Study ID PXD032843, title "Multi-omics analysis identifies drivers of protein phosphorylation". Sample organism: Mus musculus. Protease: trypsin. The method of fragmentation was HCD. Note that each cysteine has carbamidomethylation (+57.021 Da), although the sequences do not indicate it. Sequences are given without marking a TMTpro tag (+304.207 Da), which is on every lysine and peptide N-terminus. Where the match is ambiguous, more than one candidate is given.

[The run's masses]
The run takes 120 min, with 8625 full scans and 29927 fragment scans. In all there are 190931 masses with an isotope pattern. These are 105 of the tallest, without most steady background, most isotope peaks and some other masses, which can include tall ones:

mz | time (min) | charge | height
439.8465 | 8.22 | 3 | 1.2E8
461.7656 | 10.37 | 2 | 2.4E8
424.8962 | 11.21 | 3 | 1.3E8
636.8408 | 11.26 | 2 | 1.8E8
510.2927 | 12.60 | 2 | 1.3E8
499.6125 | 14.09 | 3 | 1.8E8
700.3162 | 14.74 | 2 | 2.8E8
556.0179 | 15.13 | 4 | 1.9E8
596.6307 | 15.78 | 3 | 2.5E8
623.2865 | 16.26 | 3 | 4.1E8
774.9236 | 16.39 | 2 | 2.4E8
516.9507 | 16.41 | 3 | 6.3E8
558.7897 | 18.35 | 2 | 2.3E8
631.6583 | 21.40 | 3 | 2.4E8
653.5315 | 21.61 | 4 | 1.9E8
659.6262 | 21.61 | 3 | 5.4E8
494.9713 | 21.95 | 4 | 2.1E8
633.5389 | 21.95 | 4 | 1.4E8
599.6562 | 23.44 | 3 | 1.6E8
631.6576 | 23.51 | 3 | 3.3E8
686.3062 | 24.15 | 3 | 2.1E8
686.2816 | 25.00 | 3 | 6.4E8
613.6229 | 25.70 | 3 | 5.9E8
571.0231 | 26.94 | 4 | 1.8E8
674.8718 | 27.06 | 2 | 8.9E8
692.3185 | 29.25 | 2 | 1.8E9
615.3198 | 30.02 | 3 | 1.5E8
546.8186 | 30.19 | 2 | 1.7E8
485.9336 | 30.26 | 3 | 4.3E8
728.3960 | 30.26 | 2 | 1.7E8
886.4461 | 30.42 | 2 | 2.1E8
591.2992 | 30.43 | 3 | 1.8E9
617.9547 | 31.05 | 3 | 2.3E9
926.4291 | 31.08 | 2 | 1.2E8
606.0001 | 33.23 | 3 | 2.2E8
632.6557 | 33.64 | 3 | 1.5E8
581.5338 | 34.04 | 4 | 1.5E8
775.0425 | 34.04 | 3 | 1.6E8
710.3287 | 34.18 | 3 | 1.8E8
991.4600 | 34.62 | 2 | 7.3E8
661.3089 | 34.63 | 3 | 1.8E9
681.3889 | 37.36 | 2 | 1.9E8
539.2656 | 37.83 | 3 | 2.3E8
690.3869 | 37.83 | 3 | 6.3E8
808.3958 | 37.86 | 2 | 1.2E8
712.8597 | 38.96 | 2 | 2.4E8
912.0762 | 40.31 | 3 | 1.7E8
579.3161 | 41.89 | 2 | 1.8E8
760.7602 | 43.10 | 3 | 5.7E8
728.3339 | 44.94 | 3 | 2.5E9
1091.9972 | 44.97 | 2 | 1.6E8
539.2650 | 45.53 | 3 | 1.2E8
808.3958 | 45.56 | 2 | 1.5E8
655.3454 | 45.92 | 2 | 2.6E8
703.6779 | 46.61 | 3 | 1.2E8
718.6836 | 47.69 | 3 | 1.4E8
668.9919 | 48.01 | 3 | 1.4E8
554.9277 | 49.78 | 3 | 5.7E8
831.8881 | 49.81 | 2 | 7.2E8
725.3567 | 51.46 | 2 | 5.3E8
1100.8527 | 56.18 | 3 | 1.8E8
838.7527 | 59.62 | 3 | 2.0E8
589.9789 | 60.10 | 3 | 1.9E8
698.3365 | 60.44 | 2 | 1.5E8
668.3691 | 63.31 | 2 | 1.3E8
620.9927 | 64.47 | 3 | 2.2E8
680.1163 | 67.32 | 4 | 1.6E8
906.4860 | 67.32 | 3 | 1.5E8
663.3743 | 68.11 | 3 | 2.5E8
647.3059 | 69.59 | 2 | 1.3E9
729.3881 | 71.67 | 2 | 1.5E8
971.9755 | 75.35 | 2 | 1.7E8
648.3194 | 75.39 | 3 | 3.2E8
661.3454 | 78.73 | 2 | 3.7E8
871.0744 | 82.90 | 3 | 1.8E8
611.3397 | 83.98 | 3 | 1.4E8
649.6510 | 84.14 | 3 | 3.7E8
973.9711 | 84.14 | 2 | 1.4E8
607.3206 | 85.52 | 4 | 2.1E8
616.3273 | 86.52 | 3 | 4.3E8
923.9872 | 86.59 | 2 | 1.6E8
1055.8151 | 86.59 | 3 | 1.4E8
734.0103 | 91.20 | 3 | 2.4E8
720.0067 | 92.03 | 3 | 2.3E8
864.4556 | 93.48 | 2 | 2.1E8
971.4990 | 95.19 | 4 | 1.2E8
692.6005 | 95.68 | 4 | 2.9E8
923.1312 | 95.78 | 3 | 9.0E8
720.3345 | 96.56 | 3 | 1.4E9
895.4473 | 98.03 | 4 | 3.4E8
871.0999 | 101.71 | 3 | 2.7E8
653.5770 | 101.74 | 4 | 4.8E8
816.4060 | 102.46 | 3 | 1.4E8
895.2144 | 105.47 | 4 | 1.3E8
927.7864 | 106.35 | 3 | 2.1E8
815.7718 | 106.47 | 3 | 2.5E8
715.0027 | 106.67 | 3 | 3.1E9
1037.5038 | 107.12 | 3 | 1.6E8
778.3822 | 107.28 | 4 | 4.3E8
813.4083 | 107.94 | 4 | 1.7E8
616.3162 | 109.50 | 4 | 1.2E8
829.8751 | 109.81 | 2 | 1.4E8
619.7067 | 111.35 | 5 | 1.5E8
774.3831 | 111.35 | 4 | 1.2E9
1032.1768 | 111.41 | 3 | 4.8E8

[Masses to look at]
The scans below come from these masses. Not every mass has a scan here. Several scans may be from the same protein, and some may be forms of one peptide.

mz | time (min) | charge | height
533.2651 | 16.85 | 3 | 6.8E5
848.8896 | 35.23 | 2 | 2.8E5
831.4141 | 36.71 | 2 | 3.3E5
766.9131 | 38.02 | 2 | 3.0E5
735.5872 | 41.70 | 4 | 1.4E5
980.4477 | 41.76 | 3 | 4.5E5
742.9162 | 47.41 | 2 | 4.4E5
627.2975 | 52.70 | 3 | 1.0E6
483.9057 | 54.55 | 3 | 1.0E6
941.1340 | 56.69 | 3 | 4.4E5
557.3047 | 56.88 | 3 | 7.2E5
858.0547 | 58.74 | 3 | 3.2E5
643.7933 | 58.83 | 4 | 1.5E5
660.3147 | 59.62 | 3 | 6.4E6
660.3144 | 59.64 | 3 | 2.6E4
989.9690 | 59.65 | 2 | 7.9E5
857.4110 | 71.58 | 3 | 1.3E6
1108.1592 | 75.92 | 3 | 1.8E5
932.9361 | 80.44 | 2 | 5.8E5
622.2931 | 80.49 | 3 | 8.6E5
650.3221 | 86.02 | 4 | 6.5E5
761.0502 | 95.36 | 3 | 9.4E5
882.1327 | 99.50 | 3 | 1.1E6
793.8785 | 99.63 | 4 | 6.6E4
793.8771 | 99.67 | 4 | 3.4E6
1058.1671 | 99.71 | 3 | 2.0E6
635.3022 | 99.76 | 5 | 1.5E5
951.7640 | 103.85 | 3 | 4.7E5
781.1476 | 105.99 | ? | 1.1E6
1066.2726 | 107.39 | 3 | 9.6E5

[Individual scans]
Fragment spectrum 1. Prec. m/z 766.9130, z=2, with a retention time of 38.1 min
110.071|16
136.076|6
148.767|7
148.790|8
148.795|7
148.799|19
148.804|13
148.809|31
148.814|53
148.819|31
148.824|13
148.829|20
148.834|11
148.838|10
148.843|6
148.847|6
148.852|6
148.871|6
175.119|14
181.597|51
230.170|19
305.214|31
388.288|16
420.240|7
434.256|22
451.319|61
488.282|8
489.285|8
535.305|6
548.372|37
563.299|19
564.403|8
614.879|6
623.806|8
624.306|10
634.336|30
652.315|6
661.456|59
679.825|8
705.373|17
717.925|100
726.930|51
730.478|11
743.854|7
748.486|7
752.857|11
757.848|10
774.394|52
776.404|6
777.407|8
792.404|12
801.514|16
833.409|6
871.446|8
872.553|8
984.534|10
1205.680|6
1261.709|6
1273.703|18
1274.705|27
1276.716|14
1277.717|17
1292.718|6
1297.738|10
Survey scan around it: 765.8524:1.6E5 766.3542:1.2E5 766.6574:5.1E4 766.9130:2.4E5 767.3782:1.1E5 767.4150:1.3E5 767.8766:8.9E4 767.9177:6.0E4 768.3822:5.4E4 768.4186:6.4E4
Possible identities:
1) EEAAS(ph)PLK | confident, 99%
Protein: Arginine-glutamic acid dipeptide repeats protein (Rere, Q80TZ9)
Interpreted peaks:
* 305.214 = cleaved tag
* 434.256 = b1
* 451.319 = y1
* 535.305 = a2
* 563.299 = b2
* 564.403 = y2
* 634.336 = b3
* 661.456 = y3
* 705.373 = b4
* 717.925 = prec-H3PO4^2+
* 730.478 = y4-H3PO4
* 774.394 = b5-H3PO4
* 801.514 = y5-H3PO4
* 871.446 = b6-H3PO4
* 872.553 = y6-H3PO4
* 984.534 = b7-H3PO4

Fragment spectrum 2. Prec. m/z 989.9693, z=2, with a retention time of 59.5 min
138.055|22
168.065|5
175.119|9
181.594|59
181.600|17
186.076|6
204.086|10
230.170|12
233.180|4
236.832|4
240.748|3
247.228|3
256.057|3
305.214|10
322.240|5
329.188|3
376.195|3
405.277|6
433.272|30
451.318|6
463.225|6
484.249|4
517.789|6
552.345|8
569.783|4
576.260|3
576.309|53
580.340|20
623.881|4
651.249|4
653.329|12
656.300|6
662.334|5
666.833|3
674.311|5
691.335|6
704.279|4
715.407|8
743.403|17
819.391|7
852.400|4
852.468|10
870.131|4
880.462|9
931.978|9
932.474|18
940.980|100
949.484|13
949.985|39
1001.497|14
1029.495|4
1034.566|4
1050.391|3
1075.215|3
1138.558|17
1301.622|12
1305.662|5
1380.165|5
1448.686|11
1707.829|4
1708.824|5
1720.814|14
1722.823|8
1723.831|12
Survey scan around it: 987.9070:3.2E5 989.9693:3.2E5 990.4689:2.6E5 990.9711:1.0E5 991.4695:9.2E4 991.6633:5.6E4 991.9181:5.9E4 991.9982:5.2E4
Possible identities:
1) QFYHS(ph)IQDLSGGSR | confident, 99%
Protein: Serine/threonine-protein kinase A-Raf (Araf, P04627)
Interpreted peaks:
* 175.119 = y1
* 305.214 = cleaved tag
* 376.195 = y4
* 405.277 = a1
* 433.272 = b1
* 463.225 = y5
* 552.345 = a2
* 569.783 = y11-H3PO4^2+
* 576.309 = y6
* 580.340 = b2
* 653.329 = b8-H3PO4^2+
* 674.311 = y7-NH3
* 691.335 = y7
* 715.407 = a3
* 743.403 = b3
* 819.391 = y8
* 852.468 = a4
* 880.462 = b4
* 932.474 = y9
* 940.980 = prec-H3PO4^2+
* 949.484 = b5-H3PO4
* 1001.497 = y10-H3PO4
* 1138.558 = y11-H3PO4
* 1301.622 = y12-H3PO4
* 1305.662 = b8-H3PO4
* 1448.686 = y13-H3PO4

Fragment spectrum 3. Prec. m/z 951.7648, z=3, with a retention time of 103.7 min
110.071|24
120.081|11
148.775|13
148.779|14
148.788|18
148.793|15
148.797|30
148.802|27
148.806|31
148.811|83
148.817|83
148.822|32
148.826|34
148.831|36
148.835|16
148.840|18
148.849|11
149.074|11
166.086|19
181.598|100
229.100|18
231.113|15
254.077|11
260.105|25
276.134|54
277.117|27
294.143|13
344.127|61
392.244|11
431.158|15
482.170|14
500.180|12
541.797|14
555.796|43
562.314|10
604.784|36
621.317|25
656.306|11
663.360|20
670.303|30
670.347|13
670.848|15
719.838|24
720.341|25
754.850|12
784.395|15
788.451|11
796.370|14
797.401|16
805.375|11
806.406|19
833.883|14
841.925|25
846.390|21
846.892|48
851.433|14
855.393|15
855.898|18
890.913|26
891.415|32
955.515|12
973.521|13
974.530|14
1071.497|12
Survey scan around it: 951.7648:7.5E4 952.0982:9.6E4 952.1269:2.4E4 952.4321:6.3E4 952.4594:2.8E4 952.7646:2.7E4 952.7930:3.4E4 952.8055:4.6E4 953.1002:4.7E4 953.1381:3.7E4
Possible identities:
1) STST(ph)PNVHMVSTTAPMDSSLMQF | possible, 50%
2) STS(ph)TPNVHMVSTTAPMDSSLMQF | unlikely, 30%
3) ST(ph)STPNVHMVSTTAPMDSSLMQF | unlikely, 10%
The doubt is over which residue is modified.
Protein: Serine/threonine-protein kinase A-Raf (Araf, P04627)
Interpreted peaks (top candidate):
* 110.071 = imm(H)
* 120.081 = imm(F)
* 166.086 = y1
* 276.134 = y2-H2O
* 277.117 = y2-NH3
* 294.143 = y2
* 344.127 = internal-PMD
* 392.244 = b1
* 431.158 = internal-PMDS
* 555.796 = b8-H3PO4^2+
* 562.314 = b3-H2O
* 604.784 = b8^2+
* 621.317 = b9-H3PO4^2+
* 663.360 = b4-H3PO4
* 670.303 = b9^2+
* 670.848 = b10-H3PO4^2+
* 719.838 = b10^2+
* 720.341 = b10^2+ isotope
* 855.393 = b13-H2O^2+
* 855.898 = b13-H2O^2+ isotope
* 890.913 = b14-H2O^2+
* 891.415 = b14-H2O^2+ isotope
* 973.521 = b7-H3PO4
* 974.530 = b7-H3PO4 isotope
* 1071.497 = b7

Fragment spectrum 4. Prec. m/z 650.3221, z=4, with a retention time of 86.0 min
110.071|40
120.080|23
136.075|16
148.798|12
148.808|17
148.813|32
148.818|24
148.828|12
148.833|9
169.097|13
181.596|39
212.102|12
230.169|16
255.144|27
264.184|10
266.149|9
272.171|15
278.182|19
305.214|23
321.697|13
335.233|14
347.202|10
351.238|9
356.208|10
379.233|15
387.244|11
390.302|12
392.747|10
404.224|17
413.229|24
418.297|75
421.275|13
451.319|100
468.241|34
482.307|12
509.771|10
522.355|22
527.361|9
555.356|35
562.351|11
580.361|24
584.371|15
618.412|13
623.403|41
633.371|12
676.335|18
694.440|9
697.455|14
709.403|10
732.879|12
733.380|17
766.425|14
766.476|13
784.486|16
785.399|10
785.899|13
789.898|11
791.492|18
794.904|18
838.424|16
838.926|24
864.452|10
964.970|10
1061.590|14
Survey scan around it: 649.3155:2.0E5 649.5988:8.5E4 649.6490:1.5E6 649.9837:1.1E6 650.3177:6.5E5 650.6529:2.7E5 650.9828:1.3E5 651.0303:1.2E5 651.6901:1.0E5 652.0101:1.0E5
Possible identities: unidentified

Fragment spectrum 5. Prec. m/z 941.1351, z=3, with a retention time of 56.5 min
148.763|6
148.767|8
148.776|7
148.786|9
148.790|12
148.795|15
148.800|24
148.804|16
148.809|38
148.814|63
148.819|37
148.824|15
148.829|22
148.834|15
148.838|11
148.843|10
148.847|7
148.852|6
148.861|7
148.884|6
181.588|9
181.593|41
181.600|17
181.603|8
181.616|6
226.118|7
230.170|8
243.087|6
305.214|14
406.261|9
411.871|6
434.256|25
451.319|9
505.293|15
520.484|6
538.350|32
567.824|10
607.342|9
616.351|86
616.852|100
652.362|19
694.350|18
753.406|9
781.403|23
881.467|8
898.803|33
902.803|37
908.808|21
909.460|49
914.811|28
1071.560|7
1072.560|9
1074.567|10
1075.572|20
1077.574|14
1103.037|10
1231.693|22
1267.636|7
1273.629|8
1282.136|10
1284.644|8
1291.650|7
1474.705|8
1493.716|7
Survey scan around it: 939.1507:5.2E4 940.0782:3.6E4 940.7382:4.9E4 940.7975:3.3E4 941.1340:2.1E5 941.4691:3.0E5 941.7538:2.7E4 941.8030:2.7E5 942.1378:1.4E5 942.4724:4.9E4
Possible identities:
1) EAFEQPQTSST(ph)PPRDLDSK | possible, 40%
2) EAFEQPQTS(ph)STPPRDLDSK | unlikely, 25%
3) EAFEQPQTSS(ph)TPPRDLDSK | unlikely, 20%
4) EAFEQPQT(ph)SSTPPRDLDSK | unlikely, 15%
The doubt is over which residue is modified.
Protein: Dual specificity mitogen-activated protein kinase kinase 6 (Map2k6, P70236)
Interpreted peaks (top candidate):
* 305.214 = cleaved tag
* 406.261 = a1
* 434.256 = b1
* 451.319 = y1
* 505.293 = b2
* 538.350 = y2
* 567.824 = y7^2+
* 607.342 = y8-H2O^2+
* 616.351 = y8^2+
* 616.852 = y8^2+ isotope
* 652.362 = b3
* 694.350 = internal-PPRDLD
* 753.406 = a4
* 781.403 = b4
* 881.467 = a5
* 909.460 = b5
* 1231.693 = y8

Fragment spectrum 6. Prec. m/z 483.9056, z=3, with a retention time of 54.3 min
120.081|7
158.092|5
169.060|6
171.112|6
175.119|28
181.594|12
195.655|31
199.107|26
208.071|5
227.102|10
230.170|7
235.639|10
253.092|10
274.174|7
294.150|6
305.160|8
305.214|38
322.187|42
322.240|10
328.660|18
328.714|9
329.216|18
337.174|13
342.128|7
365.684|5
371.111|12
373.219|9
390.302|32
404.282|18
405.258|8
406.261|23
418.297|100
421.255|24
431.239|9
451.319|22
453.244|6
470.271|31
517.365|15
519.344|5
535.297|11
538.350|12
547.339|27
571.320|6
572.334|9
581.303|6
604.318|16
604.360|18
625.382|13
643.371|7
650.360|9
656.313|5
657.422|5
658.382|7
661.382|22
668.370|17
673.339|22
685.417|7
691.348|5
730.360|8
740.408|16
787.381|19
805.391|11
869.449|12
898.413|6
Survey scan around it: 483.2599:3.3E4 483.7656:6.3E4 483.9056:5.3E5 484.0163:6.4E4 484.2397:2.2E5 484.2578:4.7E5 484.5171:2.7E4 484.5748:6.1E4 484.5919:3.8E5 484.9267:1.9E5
Possible identities: no confident match

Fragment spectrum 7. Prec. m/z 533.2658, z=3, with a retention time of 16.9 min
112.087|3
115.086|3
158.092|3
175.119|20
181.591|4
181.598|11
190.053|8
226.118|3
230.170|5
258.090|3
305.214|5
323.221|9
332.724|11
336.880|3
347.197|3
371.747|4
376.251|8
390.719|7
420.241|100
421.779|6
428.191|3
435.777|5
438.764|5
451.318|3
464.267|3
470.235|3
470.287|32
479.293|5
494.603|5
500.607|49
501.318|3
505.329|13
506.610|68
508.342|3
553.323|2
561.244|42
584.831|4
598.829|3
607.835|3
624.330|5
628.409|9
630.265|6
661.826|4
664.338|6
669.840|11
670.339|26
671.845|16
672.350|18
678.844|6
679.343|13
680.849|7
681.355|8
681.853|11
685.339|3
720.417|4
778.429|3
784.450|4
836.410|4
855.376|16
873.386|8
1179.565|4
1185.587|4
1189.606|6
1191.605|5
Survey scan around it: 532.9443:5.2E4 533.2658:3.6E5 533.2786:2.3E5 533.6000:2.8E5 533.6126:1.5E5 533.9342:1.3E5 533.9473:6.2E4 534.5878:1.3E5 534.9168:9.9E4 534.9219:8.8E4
Possible identities:
1) ALRPQS(ph)PCER | confident, 99%
Protein: a variant or close relative of Ankyrin-3 (Ank3, G5E8K5)
Interpreted peaks:
* 112.087 = imm(R-NH3)
* 158.092 = y1-NH3
* 175.119 = y1
* 305.214 = cleaved tag
* 323.221 = b3^2+
* 371.747 = b4^2+
* 376.251 = b1
* 428.191 = y7-H3PO4^2+
* 435.777 = b5^2+
* 470.287 = b6-H3PO4^2+
* 500.607 = prec-H3PO4^3+
* 561.244 = y4
* 598.829 = b8-H3PO4^2+
* 628.409 = b3-NH3
* 630.265 = y5-H3PO4
* 855.376 = y7-H3PO4

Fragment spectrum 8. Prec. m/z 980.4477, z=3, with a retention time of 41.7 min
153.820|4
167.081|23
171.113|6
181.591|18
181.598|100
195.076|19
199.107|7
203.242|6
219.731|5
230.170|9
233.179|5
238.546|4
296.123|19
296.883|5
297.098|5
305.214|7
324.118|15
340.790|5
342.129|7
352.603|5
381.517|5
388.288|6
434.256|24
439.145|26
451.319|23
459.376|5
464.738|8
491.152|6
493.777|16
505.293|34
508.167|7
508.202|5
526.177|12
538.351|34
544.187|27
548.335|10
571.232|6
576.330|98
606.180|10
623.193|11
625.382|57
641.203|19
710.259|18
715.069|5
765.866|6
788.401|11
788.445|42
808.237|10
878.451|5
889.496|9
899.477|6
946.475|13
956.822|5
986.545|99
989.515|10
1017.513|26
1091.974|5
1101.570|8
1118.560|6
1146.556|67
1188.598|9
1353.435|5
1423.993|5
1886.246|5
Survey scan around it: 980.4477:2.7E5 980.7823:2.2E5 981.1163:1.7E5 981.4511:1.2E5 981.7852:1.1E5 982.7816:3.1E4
Possible identities:
1) EAAPDTGAEPS(ph)PEDSDPTYSSK | probable, 95%
Protein: Cell cycle and apoptosis regulator protein 2 (Ccar2, Q8VDP4)
Interpreted peaks:
* 171.113 = internal-PT-CO
* 199.107 = internal-PT
* 305.214 = cleaved tag
* 324.118 = internal-PED-H2O
* 342.129 = internal-PED
* 434.256 = b1
* 451.319 = y1
* 491.152 = internal-EPS(ph)P
* 493.777 = y6^2+
* 505.293 = b2
* 538.351 = y2
* 544.187 = internal-PEDSD
* 548.335 = a3
* 571.232 = internal-PDTGAE
* 576.330 = b3
* 606.180 = internal-PS(ph)PED
* 625.382 = y3
* 788.401 = b5
* 788.445 = y4
* 889.496 = y5
* 946.475 = b7
* 986.545 = y6
* 989.515 = a8
* 1017.513 = b8
* 1101.570 = y7
* 1118.560 = a9
* 1146.556 = b9
* 1188.598 = y8

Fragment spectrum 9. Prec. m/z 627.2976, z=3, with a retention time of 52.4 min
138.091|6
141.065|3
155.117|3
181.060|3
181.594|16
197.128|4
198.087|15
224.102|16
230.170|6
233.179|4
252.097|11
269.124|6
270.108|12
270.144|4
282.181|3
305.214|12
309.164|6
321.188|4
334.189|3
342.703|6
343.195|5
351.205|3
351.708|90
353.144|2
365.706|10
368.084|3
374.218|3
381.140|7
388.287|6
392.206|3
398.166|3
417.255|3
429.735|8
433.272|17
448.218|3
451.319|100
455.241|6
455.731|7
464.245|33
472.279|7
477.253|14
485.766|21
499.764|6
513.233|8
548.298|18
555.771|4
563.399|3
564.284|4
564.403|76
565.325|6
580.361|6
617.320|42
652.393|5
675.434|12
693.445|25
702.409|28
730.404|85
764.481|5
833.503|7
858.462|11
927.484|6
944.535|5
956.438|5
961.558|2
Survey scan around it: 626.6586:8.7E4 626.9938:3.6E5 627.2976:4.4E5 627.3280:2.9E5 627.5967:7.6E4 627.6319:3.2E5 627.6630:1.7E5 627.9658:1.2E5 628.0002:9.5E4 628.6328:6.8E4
Possible identities: unidentified

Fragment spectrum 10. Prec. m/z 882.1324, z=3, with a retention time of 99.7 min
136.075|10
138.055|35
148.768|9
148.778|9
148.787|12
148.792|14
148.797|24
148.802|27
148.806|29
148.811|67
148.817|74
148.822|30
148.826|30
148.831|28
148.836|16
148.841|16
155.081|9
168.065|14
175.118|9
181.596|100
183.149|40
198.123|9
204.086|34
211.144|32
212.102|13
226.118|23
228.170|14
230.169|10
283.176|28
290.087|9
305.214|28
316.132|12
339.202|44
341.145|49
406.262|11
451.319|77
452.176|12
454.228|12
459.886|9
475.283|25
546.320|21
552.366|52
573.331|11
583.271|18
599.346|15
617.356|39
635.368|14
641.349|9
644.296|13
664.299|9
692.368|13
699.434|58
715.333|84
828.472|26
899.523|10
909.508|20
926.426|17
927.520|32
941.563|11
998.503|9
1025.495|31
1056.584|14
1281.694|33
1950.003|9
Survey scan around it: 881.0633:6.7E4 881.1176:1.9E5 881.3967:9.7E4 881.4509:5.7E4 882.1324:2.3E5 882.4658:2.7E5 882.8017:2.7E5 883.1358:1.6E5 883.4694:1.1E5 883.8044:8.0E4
Possible identities:
1) TS(ph)AAPGGVPLQPQDLEFTK | confident, 98%
Protein: Cytochrome b-c1 complex subunit 2, mitochondrial (Uqcrc2, Q9DB77)
Interpreted peaks:
* 212.102 = internal-PGG
* 226.118 = internal-APG
* 305.214 = cleaved tag
* 339.202 = internal-PLQ
* 341.145 = internal-PQD
* 406.262 = b1
* 451.319 = y1
* 454.228 = internal-PQDL
* 475.283 = b2-H3PO4
* 546.320 = b3-H3PO4
* 552.366 = y2
* 583.271 = internal-PQDLE
* 617.356 = b4-H3PO4
* 641.349 = y8^2+
* 644.296 = b3
* 699.434 = y3
* 715.333 = b4
* 828.472 = y4
* 926.426 = b7
* 927.520 = b8-H3PO4
* 941.563 = y5
* 1025.495 = b8
* 1056.584 = y6
* 1281.694 = y8

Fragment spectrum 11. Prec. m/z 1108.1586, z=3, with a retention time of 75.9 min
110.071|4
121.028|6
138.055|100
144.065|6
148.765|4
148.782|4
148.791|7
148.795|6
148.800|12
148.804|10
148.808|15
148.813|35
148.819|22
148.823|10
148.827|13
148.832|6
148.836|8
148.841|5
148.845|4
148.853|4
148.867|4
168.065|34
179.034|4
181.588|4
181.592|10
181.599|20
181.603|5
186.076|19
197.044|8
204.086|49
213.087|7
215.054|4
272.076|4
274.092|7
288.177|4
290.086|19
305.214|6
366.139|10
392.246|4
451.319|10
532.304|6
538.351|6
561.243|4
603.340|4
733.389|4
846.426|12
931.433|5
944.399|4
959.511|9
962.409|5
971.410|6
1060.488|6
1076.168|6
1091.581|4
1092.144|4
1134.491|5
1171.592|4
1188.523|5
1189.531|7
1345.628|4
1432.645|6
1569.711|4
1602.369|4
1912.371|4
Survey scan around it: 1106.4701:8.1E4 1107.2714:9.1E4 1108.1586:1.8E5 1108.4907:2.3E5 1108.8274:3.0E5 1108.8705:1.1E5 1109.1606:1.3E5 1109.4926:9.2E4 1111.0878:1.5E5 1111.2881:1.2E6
Possible identities:
1) SAS(ph)AENIPDLPCDHSGVEGAAGELCPER | probable, 85%
Protein: Biotin--protein ligase (Hlcs, Q920N2)
Interpreted peaks:
* 110.071 = imm(H)
* 305.214 = cleaved tag
* 392.246 = b1
* 532.304 = b3-H3PO4
* 561.243 = y4
* 603.340 = b4-H3PO4
* 846.426 = b6-H3PO4
* 931.433 = y8
* 944.399 = b6
* 959.511 = b7-H3PO4
* 962.409 = y18-NH3^2+
* 1171.592 = b9-H3PO4
* 1188.523 = y11
* 1189.531 = y11 isotope

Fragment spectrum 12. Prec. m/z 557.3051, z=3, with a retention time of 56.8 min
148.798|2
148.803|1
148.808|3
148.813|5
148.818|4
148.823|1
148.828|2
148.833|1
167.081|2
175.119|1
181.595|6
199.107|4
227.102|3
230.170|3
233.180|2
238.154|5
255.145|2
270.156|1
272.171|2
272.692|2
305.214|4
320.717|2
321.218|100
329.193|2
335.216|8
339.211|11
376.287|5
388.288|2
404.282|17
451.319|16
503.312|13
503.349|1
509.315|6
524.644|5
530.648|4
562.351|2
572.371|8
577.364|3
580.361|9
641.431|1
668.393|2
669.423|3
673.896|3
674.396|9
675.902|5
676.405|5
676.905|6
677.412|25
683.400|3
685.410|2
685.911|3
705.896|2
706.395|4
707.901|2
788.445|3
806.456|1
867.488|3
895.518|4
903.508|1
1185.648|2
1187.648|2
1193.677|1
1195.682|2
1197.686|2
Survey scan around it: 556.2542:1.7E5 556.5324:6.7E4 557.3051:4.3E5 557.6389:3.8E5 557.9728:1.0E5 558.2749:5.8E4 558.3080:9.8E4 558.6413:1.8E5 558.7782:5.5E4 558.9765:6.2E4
Possible identities:
1) VVS(ph)PPEPEK | confident, 99%
Protein: Cell cycle and apoptosis regulator protein 2 (Ccar2, Q8VDP4)
Interpreted peaks:
* 305.214 = cleaved tag
* 339.211 = y3^2+
* 376.287 = a1
* 404.282 = b1
* 451.319 = y1
* 503.349 = b2
* 524.644 = prec-H3PO4^3+
* 562.351 = y2-H2O
* 572.371 = b3-H3PO4
* 580.361 = y2
* 669.423 = b4-H3PO4
* 677.412 = y3
* 788.445 = y4-H2O
* 806.456 = y4
* 895.518 = b6-H3PO4
* 903.508 = y5

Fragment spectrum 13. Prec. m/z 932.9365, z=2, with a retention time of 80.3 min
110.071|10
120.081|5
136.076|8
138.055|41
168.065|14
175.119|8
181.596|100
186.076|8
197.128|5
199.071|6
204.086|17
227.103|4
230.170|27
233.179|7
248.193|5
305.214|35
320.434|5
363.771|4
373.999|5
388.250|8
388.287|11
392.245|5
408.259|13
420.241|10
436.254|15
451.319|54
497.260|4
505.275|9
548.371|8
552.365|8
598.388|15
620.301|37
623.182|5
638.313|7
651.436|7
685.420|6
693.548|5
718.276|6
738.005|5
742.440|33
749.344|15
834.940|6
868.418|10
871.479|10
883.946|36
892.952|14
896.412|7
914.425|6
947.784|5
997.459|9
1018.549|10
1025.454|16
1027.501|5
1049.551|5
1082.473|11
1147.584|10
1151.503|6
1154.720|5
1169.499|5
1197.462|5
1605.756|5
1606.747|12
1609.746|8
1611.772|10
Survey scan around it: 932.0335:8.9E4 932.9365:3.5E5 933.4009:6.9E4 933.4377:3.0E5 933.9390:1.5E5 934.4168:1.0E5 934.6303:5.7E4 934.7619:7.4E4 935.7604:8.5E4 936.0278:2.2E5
Possible identities:
1) MS(ph)DEFEGSFK | confident, 99%
Protein: Bcl2-associated agonist of cell death (Bad, Q61337)
Interpreted peaks:
* 120.081 = imm(F)
* 305.214 = cleaved tag
* 408.259 = a1
* 436.254 = b1
* 451.319 = y1
* 505.275 = b2-H3PO4
* 598.388 = y2
* 620.301 = b3-H3PO4
* 685.420 = y3
* 718.276 = b3
* 742.440 = y4
* 749.344 = b4-H3PO4
* 871.479 = y5
* 883.946 = prec-H3PO4^2+
* 896.412 = b5-H3PO4
* 1018.549 = y6
* 1025.454 = b6-H3PO4
* 1082.473 = b7-H3PO4
* 1147.584 = y7
* 1169.499 = b8-H3PO4

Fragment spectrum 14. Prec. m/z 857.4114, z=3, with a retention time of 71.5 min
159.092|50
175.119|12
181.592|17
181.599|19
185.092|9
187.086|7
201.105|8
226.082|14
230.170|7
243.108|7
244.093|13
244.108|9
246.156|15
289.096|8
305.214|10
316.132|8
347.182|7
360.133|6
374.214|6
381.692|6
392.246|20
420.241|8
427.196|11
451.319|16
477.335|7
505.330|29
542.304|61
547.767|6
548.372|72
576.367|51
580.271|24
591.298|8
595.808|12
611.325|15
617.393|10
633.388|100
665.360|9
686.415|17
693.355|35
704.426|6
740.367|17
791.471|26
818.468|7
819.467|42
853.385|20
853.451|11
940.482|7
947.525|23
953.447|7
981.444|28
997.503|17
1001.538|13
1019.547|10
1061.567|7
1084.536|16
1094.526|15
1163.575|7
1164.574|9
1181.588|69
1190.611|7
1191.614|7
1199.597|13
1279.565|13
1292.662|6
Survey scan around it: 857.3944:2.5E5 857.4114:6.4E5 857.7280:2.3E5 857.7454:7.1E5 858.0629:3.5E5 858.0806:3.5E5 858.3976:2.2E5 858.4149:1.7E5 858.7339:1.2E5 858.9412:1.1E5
Possible identities:
1) SLAGWQNETPSGSLES(ph)PAQAR | confident, 99%
Protein: Ankyrin-3 (Ank3, G5E8K5)
Interpreted peaks:
* 159.092 = imm(W)
* 175.119 = y1
* 185.092 = internal-PS
* 226.082 = internal-NE-H2O
* 243.108 = internal-QN
* 244.093 = internal-NE
* 244.108 = internal-GW
* 246.156 = y2
* 305.214 = cleaved tag
* 374.214 = y3
* 392.246 = b1
* 477.335 = a2
* 505.330 = b2
* 542.304 = y5
* 548.372 = a3
* 576.367 = b3
* 591.298 = y12-H3PO4^2+
* 611.325 = y6-H3PO4
* 633.388 = b4
* 740.367 = y7-H3PO4
* 791.471 = a5
* 819.467 = b5
* 853.451 = y8-H3PO4
* 940.482 = y9-H3PO4
* 947.525 = b6
* 997.503 = y10-H3PO4
* 1061.567 = b7
* 1084.536 = y11-H3PO4
* 1181.588 = y12-H3PO4
* 1190.611 = b8
* 1191.614 = b8 isotope
* 1279.565 = y12

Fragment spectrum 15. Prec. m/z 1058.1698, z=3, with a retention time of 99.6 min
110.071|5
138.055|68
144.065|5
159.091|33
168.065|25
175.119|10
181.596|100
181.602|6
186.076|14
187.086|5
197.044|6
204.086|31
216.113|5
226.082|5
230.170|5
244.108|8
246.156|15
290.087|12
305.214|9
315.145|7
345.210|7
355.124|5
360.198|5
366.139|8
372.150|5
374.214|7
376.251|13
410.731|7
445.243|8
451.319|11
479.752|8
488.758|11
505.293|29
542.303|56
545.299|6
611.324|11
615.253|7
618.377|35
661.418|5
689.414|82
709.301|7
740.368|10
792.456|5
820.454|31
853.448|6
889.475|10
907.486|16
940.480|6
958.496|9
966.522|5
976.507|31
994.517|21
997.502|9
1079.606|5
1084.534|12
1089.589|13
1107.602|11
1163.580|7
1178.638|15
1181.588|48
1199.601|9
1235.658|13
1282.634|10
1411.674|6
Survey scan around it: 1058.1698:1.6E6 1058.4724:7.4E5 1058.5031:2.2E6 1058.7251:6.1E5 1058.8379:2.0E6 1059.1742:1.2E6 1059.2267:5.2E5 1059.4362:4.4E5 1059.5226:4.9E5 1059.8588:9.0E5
Relative to scan 14, this peptide measures about 602.28 Da heavier. Shared peaks include that scan's y1, y2, y3 and y5. Shifted by that mass: scan 14's b1 to 994.517 (b7 here), b2 to 1107.602 (b8 here), b3 to 1178.638 (b9 here), b4 to 1235.658 (b10 here).
Possible identities:
1) AELAMSSLAGWQNETPSGSLES(ph)PAQAR | confident, 99%
Protein: Ankyrin-3 (Ank3, G5E8K5)
Interpreted peaks:
* 159.091 = imm(W)
* 175.119 = y1
* 216.113 = internal-GW-CO
* 244.108 = internal-GW
* 246.156 = y2
* 305.214 = cleaved tag
* 315.145 = internal-WQ
* 372.150 = internal-QNE
* 374.214 = y3
* 376.251 = b1
* 505.293 = b2
* 542.303 = y5
* 611.324 = y6-H3PO4
* 618.377 = b3
* 661.418 = a4
* 689.414 = b4
* 709.301 = y6
* 740.368 = y7-H3PO4
* 792.456 = a5
* 820.454 = b5
* 853.448 = y8-H3PO4
* 889.475 = b6-H2O
* 907.486 = b6
* 940.480 = y9-H3PO4
* 966.522 = a7
* 976.507 = b7-H2O
* 994.517 = b7
* 997.502 = y10-H3PO4
* 1079.606 = a8
* 1084.534 = y11-H3PO4
* 1089.589 = b8-H2O
* 1107.602 = b8
* 1178.638 = b9
* 1181.588 = y12-H3PO4
* 1235.658 = b10
* 1282.634 = y13-H3PO4
* 1411.674 = y14-H3PO4

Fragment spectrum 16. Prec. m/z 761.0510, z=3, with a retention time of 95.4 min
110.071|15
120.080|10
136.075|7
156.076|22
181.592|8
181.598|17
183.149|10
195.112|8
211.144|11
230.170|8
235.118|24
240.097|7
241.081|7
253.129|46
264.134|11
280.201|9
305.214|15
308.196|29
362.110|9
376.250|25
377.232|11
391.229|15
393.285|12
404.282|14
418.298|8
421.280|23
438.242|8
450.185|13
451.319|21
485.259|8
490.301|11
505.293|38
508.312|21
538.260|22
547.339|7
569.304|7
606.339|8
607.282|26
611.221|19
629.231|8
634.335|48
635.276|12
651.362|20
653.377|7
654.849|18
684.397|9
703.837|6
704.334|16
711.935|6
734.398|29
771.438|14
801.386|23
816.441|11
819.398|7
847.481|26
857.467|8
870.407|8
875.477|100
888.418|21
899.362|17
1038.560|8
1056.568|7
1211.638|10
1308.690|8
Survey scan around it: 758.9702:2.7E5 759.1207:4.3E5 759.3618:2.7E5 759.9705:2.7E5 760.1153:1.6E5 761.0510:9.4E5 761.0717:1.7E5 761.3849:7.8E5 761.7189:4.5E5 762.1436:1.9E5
Possible identities:
1) AEEQLPPLLSPPS(ph)PSTPH | probable, 95%
Protein: Myosin phosphatase Rho-interacting protein (Mprip, P97434)
Interpreted peaks:
* 110.071 = imm(H)
* 156.076 = y1
* 183.149 = internal-LP-CO
* 195.112 = internal-PP
* 211.144 = internal-LP
* 235.118 = y2-H2O
* 253.129 = y2
* 305.214 = cleaved tag
* 308.196 = internal-LPP
* 362.110 = internal-PPS(ph)
* 376.250 = b1
* 421.280 = internal-LPPL
* 450.185 = y8^2+
* 505.293 = b2
* 508.312 = internal-PPLLS
* 538.260 = y5
* 606.339 = a3
* 607.282 = y6-H3PO4
* 634.335 = b3
* 654.849 = y13-H3PO4^2+
* 703.837 = y13^2+
* 704.334 = y7-H3PO4
* 801.386 = y8-H3PO4
* 847.481 = a5
* 857.467 = b5-H2O
* 875.477 = b5
* 888.418 = y9-H3PO4
* 899.362 = y8
* 1211.638 = y12-H3PO4
* 1308.690 = y13-H3PO4

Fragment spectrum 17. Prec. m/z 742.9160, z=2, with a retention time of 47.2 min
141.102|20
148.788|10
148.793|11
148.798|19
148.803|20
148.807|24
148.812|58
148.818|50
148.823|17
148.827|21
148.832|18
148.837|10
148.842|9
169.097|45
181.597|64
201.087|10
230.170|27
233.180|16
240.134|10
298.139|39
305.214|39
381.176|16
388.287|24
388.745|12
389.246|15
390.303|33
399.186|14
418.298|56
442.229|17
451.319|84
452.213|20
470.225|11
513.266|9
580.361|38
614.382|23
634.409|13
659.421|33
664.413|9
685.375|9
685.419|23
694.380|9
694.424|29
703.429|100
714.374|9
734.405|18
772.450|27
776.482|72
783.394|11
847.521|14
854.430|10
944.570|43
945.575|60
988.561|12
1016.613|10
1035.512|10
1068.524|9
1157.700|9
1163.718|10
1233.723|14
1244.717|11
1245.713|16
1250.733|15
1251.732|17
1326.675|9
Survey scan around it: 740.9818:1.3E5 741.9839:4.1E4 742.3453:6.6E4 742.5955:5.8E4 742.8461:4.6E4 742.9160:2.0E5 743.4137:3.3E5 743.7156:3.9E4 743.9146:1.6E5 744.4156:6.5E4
Possible identities: no peptide assigned

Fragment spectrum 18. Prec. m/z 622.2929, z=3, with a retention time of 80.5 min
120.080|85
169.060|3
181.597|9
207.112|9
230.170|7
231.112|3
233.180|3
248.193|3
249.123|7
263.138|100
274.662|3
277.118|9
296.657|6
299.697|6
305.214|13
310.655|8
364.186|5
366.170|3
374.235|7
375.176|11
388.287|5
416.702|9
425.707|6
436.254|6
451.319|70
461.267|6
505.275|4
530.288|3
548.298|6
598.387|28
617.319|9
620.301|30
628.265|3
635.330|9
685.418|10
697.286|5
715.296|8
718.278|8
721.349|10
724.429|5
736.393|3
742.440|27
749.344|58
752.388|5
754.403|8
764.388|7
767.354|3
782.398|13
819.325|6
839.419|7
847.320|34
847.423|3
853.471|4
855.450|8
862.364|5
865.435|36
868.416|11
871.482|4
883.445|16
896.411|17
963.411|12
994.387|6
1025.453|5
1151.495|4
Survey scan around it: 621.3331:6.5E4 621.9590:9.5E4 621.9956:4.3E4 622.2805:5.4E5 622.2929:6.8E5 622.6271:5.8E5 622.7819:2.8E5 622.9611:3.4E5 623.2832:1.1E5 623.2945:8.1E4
Same neutral mass as scan 13, in a different charge state and at about the same time. Shared peaks include scan 13's b1, b3, y1, y2, y3, y4 and y5.
Possible identities:
1) MS(ph)DEFEGSFK | confident, 99%
Protein: Bcl2-associated agonist of cell death (Bad, Q61337)
Interpreted peaks:
* 120.080 = imm(F)
* 249.123 = internal-EF-CO
* 277.118 = internal-EF
* 299.697 = y2^2+
* 305.214 = cleaved tag
* 436.254 = b1
* 451.319 = y1
* 505.275 = b2-H3PO4
* 598.387 = y2
* 620.301 = b3-H3PO4
* 685.418 = y3
* 718.278 = b3
* 724.429 = y4-H2O
* 742.440 = y4
* 749.344 = b4-H3PO4
* 819.325 = a4
* 847.320 = b4
* 853.471 = y5-H2O
* 871.482 = y5
* 896.411 = b5-H3PO4
* 994.387 = b5
* 1025.453 = b6-H3PO4

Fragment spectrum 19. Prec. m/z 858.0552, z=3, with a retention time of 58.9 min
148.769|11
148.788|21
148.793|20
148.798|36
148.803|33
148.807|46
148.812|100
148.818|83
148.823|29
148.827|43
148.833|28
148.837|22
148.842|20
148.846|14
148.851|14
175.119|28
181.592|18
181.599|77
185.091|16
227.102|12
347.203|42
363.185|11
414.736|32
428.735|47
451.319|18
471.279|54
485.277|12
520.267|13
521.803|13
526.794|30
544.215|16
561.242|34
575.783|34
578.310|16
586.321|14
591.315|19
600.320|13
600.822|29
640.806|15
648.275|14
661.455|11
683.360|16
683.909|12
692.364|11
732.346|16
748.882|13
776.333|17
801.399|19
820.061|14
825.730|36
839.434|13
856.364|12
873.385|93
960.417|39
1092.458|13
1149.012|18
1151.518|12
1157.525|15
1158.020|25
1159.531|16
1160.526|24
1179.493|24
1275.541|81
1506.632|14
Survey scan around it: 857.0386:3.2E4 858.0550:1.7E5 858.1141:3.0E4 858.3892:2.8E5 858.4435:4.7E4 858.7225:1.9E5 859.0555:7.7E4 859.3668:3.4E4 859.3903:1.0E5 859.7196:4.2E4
Possible identities:
1) RYS(ph)YLTEPSMSPQSPCER | confident, 99%
Protein: Ankyrin-3 (Ank3, G5E8K5)
Interpreted peaks:
* 175.119 = y1
* 347.203 = b3-H3PO4^2+
* 428.735 = b4-H3PO4^2+
* 485.277 = b5-H3PO4^2+
* 544.215 = y4-NH3
* 561.242 = y4
* 575.783 = b6-H2O^2+
* 600.320 = b7-H3PO4^2+
* 648.275 = y5
* 692.364 = b9-H3PO4^2+
* 732.346 = b9-H2O^2+
* 776.333 = y6
* 801.399 = b11-H3PO4^2+
* 856.364 = y7-NH3
* 873.385 = y7
* 960.417 = y8
* 1275.541 = y11

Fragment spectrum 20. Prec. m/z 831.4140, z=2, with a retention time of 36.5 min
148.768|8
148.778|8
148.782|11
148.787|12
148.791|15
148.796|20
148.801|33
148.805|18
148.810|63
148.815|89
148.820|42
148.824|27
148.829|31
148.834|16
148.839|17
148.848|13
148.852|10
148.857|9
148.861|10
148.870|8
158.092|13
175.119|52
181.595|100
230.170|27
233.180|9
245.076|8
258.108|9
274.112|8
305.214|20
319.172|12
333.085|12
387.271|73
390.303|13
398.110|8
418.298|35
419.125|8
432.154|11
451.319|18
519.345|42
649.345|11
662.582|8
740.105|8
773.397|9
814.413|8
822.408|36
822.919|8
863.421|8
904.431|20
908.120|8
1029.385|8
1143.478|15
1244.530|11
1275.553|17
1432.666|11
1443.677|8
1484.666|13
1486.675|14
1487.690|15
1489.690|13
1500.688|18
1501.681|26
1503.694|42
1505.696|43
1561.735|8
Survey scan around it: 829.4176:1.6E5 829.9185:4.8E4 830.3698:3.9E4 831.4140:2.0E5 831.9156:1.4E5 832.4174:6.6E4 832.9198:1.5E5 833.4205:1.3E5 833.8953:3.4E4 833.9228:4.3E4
Possible identities: unassigned

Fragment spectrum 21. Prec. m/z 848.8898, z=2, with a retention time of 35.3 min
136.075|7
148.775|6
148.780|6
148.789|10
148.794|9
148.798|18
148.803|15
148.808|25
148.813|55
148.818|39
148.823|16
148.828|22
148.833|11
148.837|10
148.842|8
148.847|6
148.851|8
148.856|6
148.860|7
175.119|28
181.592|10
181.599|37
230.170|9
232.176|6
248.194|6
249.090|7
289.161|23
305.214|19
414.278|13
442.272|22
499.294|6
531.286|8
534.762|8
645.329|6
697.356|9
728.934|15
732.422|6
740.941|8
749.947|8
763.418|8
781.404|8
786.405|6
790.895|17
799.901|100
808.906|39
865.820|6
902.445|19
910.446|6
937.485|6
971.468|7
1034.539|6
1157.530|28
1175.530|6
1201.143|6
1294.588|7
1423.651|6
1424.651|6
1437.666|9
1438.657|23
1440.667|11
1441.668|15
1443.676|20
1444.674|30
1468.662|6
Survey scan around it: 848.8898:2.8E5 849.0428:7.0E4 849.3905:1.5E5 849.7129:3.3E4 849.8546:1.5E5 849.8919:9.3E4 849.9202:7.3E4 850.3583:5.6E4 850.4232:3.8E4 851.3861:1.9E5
Possible identities:
1) HGES(ph)AWNLENR | confident, 99%
Protein: Phosphoglycerate mutase 1 (Pgam1, Q9DBJ1)
Interpreted peaks:
* 175.119 = y1
* 289.161 = y2
* 305.214 = cleaved tag
* 414.278 = a1
* 442.272 = b1
* 499.294 = b2
* 531.286 = y4
* 534.762 = b7-H3PO4^2+
* 645.329 = y5
* 697.356 = b4-H3PO4
* 799.901 = prec-H3PO4^2+
* 902.445 = y7
* 971.468 = y8-H3PO4
* 1157.530 = y10-H3PO4

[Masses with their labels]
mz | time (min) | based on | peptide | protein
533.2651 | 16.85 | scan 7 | ALRPQS(ph)PCER | a variant or close relative of Ank3
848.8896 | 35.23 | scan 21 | HGES(ph)AWNLENR | Pgam1
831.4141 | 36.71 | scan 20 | unlabelled | -
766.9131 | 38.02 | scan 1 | EEAAS(ph)PLK | Rere
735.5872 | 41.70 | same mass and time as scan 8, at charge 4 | EAAPDTGAEPS(ph)PEDSDPTYSSK | Ccar2
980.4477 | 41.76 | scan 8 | EAAPDTGAEPS(ph)PEDSDPTYSSK | Ccar2
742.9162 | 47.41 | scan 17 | unlabelled | -
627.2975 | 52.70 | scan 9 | unlabelled | -
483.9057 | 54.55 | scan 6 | unlabelled | -
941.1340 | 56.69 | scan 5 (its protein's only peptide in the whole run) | EAFEQPQTSST(ph)PPRDLDSK (site uncertain) | Map2k6 (rests on one peptide)
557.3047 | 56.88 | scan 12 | VVS(ph)PPEPEK | Ccar2
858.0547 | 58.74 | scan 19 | RYS(ph)YLTEPSMSPQSPCER | Ank3
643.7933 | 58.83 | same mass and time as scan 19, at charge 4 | RYS(ph)YLTEPSMSPQSPCER | Ank3
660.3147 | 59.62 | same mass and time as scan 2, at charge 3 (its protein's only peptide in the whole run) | QFYHS(ph)IQDLSGGSR | Araf (rests on one peptide)
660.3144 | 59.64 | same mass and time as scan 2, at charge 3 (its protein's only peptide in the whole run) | QFYHS(ph)IQDLSGGSR | Araf (rests on one peptide)
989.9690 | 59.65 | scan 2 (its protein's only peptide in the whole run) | QFYHS(ph)IQDLSGGSR | Araf (rests on one peptide)
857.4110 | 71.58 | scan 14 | SLAGWQNETPSGSLES(ph)PAQAR | Ank3
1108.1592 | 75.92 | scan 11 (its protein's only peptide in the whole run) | SAS(ph)AENIPDLPCDHSGVEGAAGELCPER | Hlcs (rests on one peptide)
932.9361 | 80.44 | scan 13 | MS(ph)DEFEGSFK | Bad
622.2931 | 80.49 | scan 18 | MS(ph)DEFEGSFK | Bad
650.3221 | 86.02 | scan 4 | unlabelled | -
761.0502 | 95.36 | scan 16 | AEEQLPPLLSPPS(ph)PSTPH | Mprip
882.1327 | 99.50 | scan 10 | TS(ph)AAPGGVPLQPQDLEFTK | Uqcrc2
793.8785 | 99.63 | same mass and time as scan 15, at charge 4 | AELAMSSLAGWQNETPSGSLES(ph)PAQAR | Ank3
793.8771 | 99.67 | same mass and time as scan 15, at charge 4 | AELAMSSLAGWQNETPSGSLES(ph)PAQAR | Ank3
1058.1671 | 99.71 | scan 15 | AELAMSSLAGWQNETPSGSLES(ph)PAQAR | Ank3
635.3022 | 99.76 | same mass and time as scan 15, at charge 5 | AELAMSSLAGWQNETPSGSLES(ph)PAQAR | Ank3
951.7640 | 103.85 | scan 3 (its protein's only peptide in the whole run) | STST(ph)PNVHMVSTTAPMDSSLMQF (site uncertain) | Araf (rests on one peptide)
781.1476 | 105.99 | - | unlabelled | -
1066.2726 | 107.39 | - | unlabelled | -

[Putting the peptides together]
- Scans 2 and 3: 2 peptides of Serine/threonine-protein kinase A-Raf (Araf, P04627). These scans cover residues 153-166 and 212-234 of its 604 residues.
- Scans 7, 14, 15 and 19: 4 peptides of Ankyrin-3 (Ank3, G5E8K5) or of its close relatives.
- Scans 8 and 12: 2 peptides of Cell cycle and apoptosis regulator protein 2 (Ccar2, Q8VDP4). These scans cover residues 288-309 and 566-574 of its 922 residues.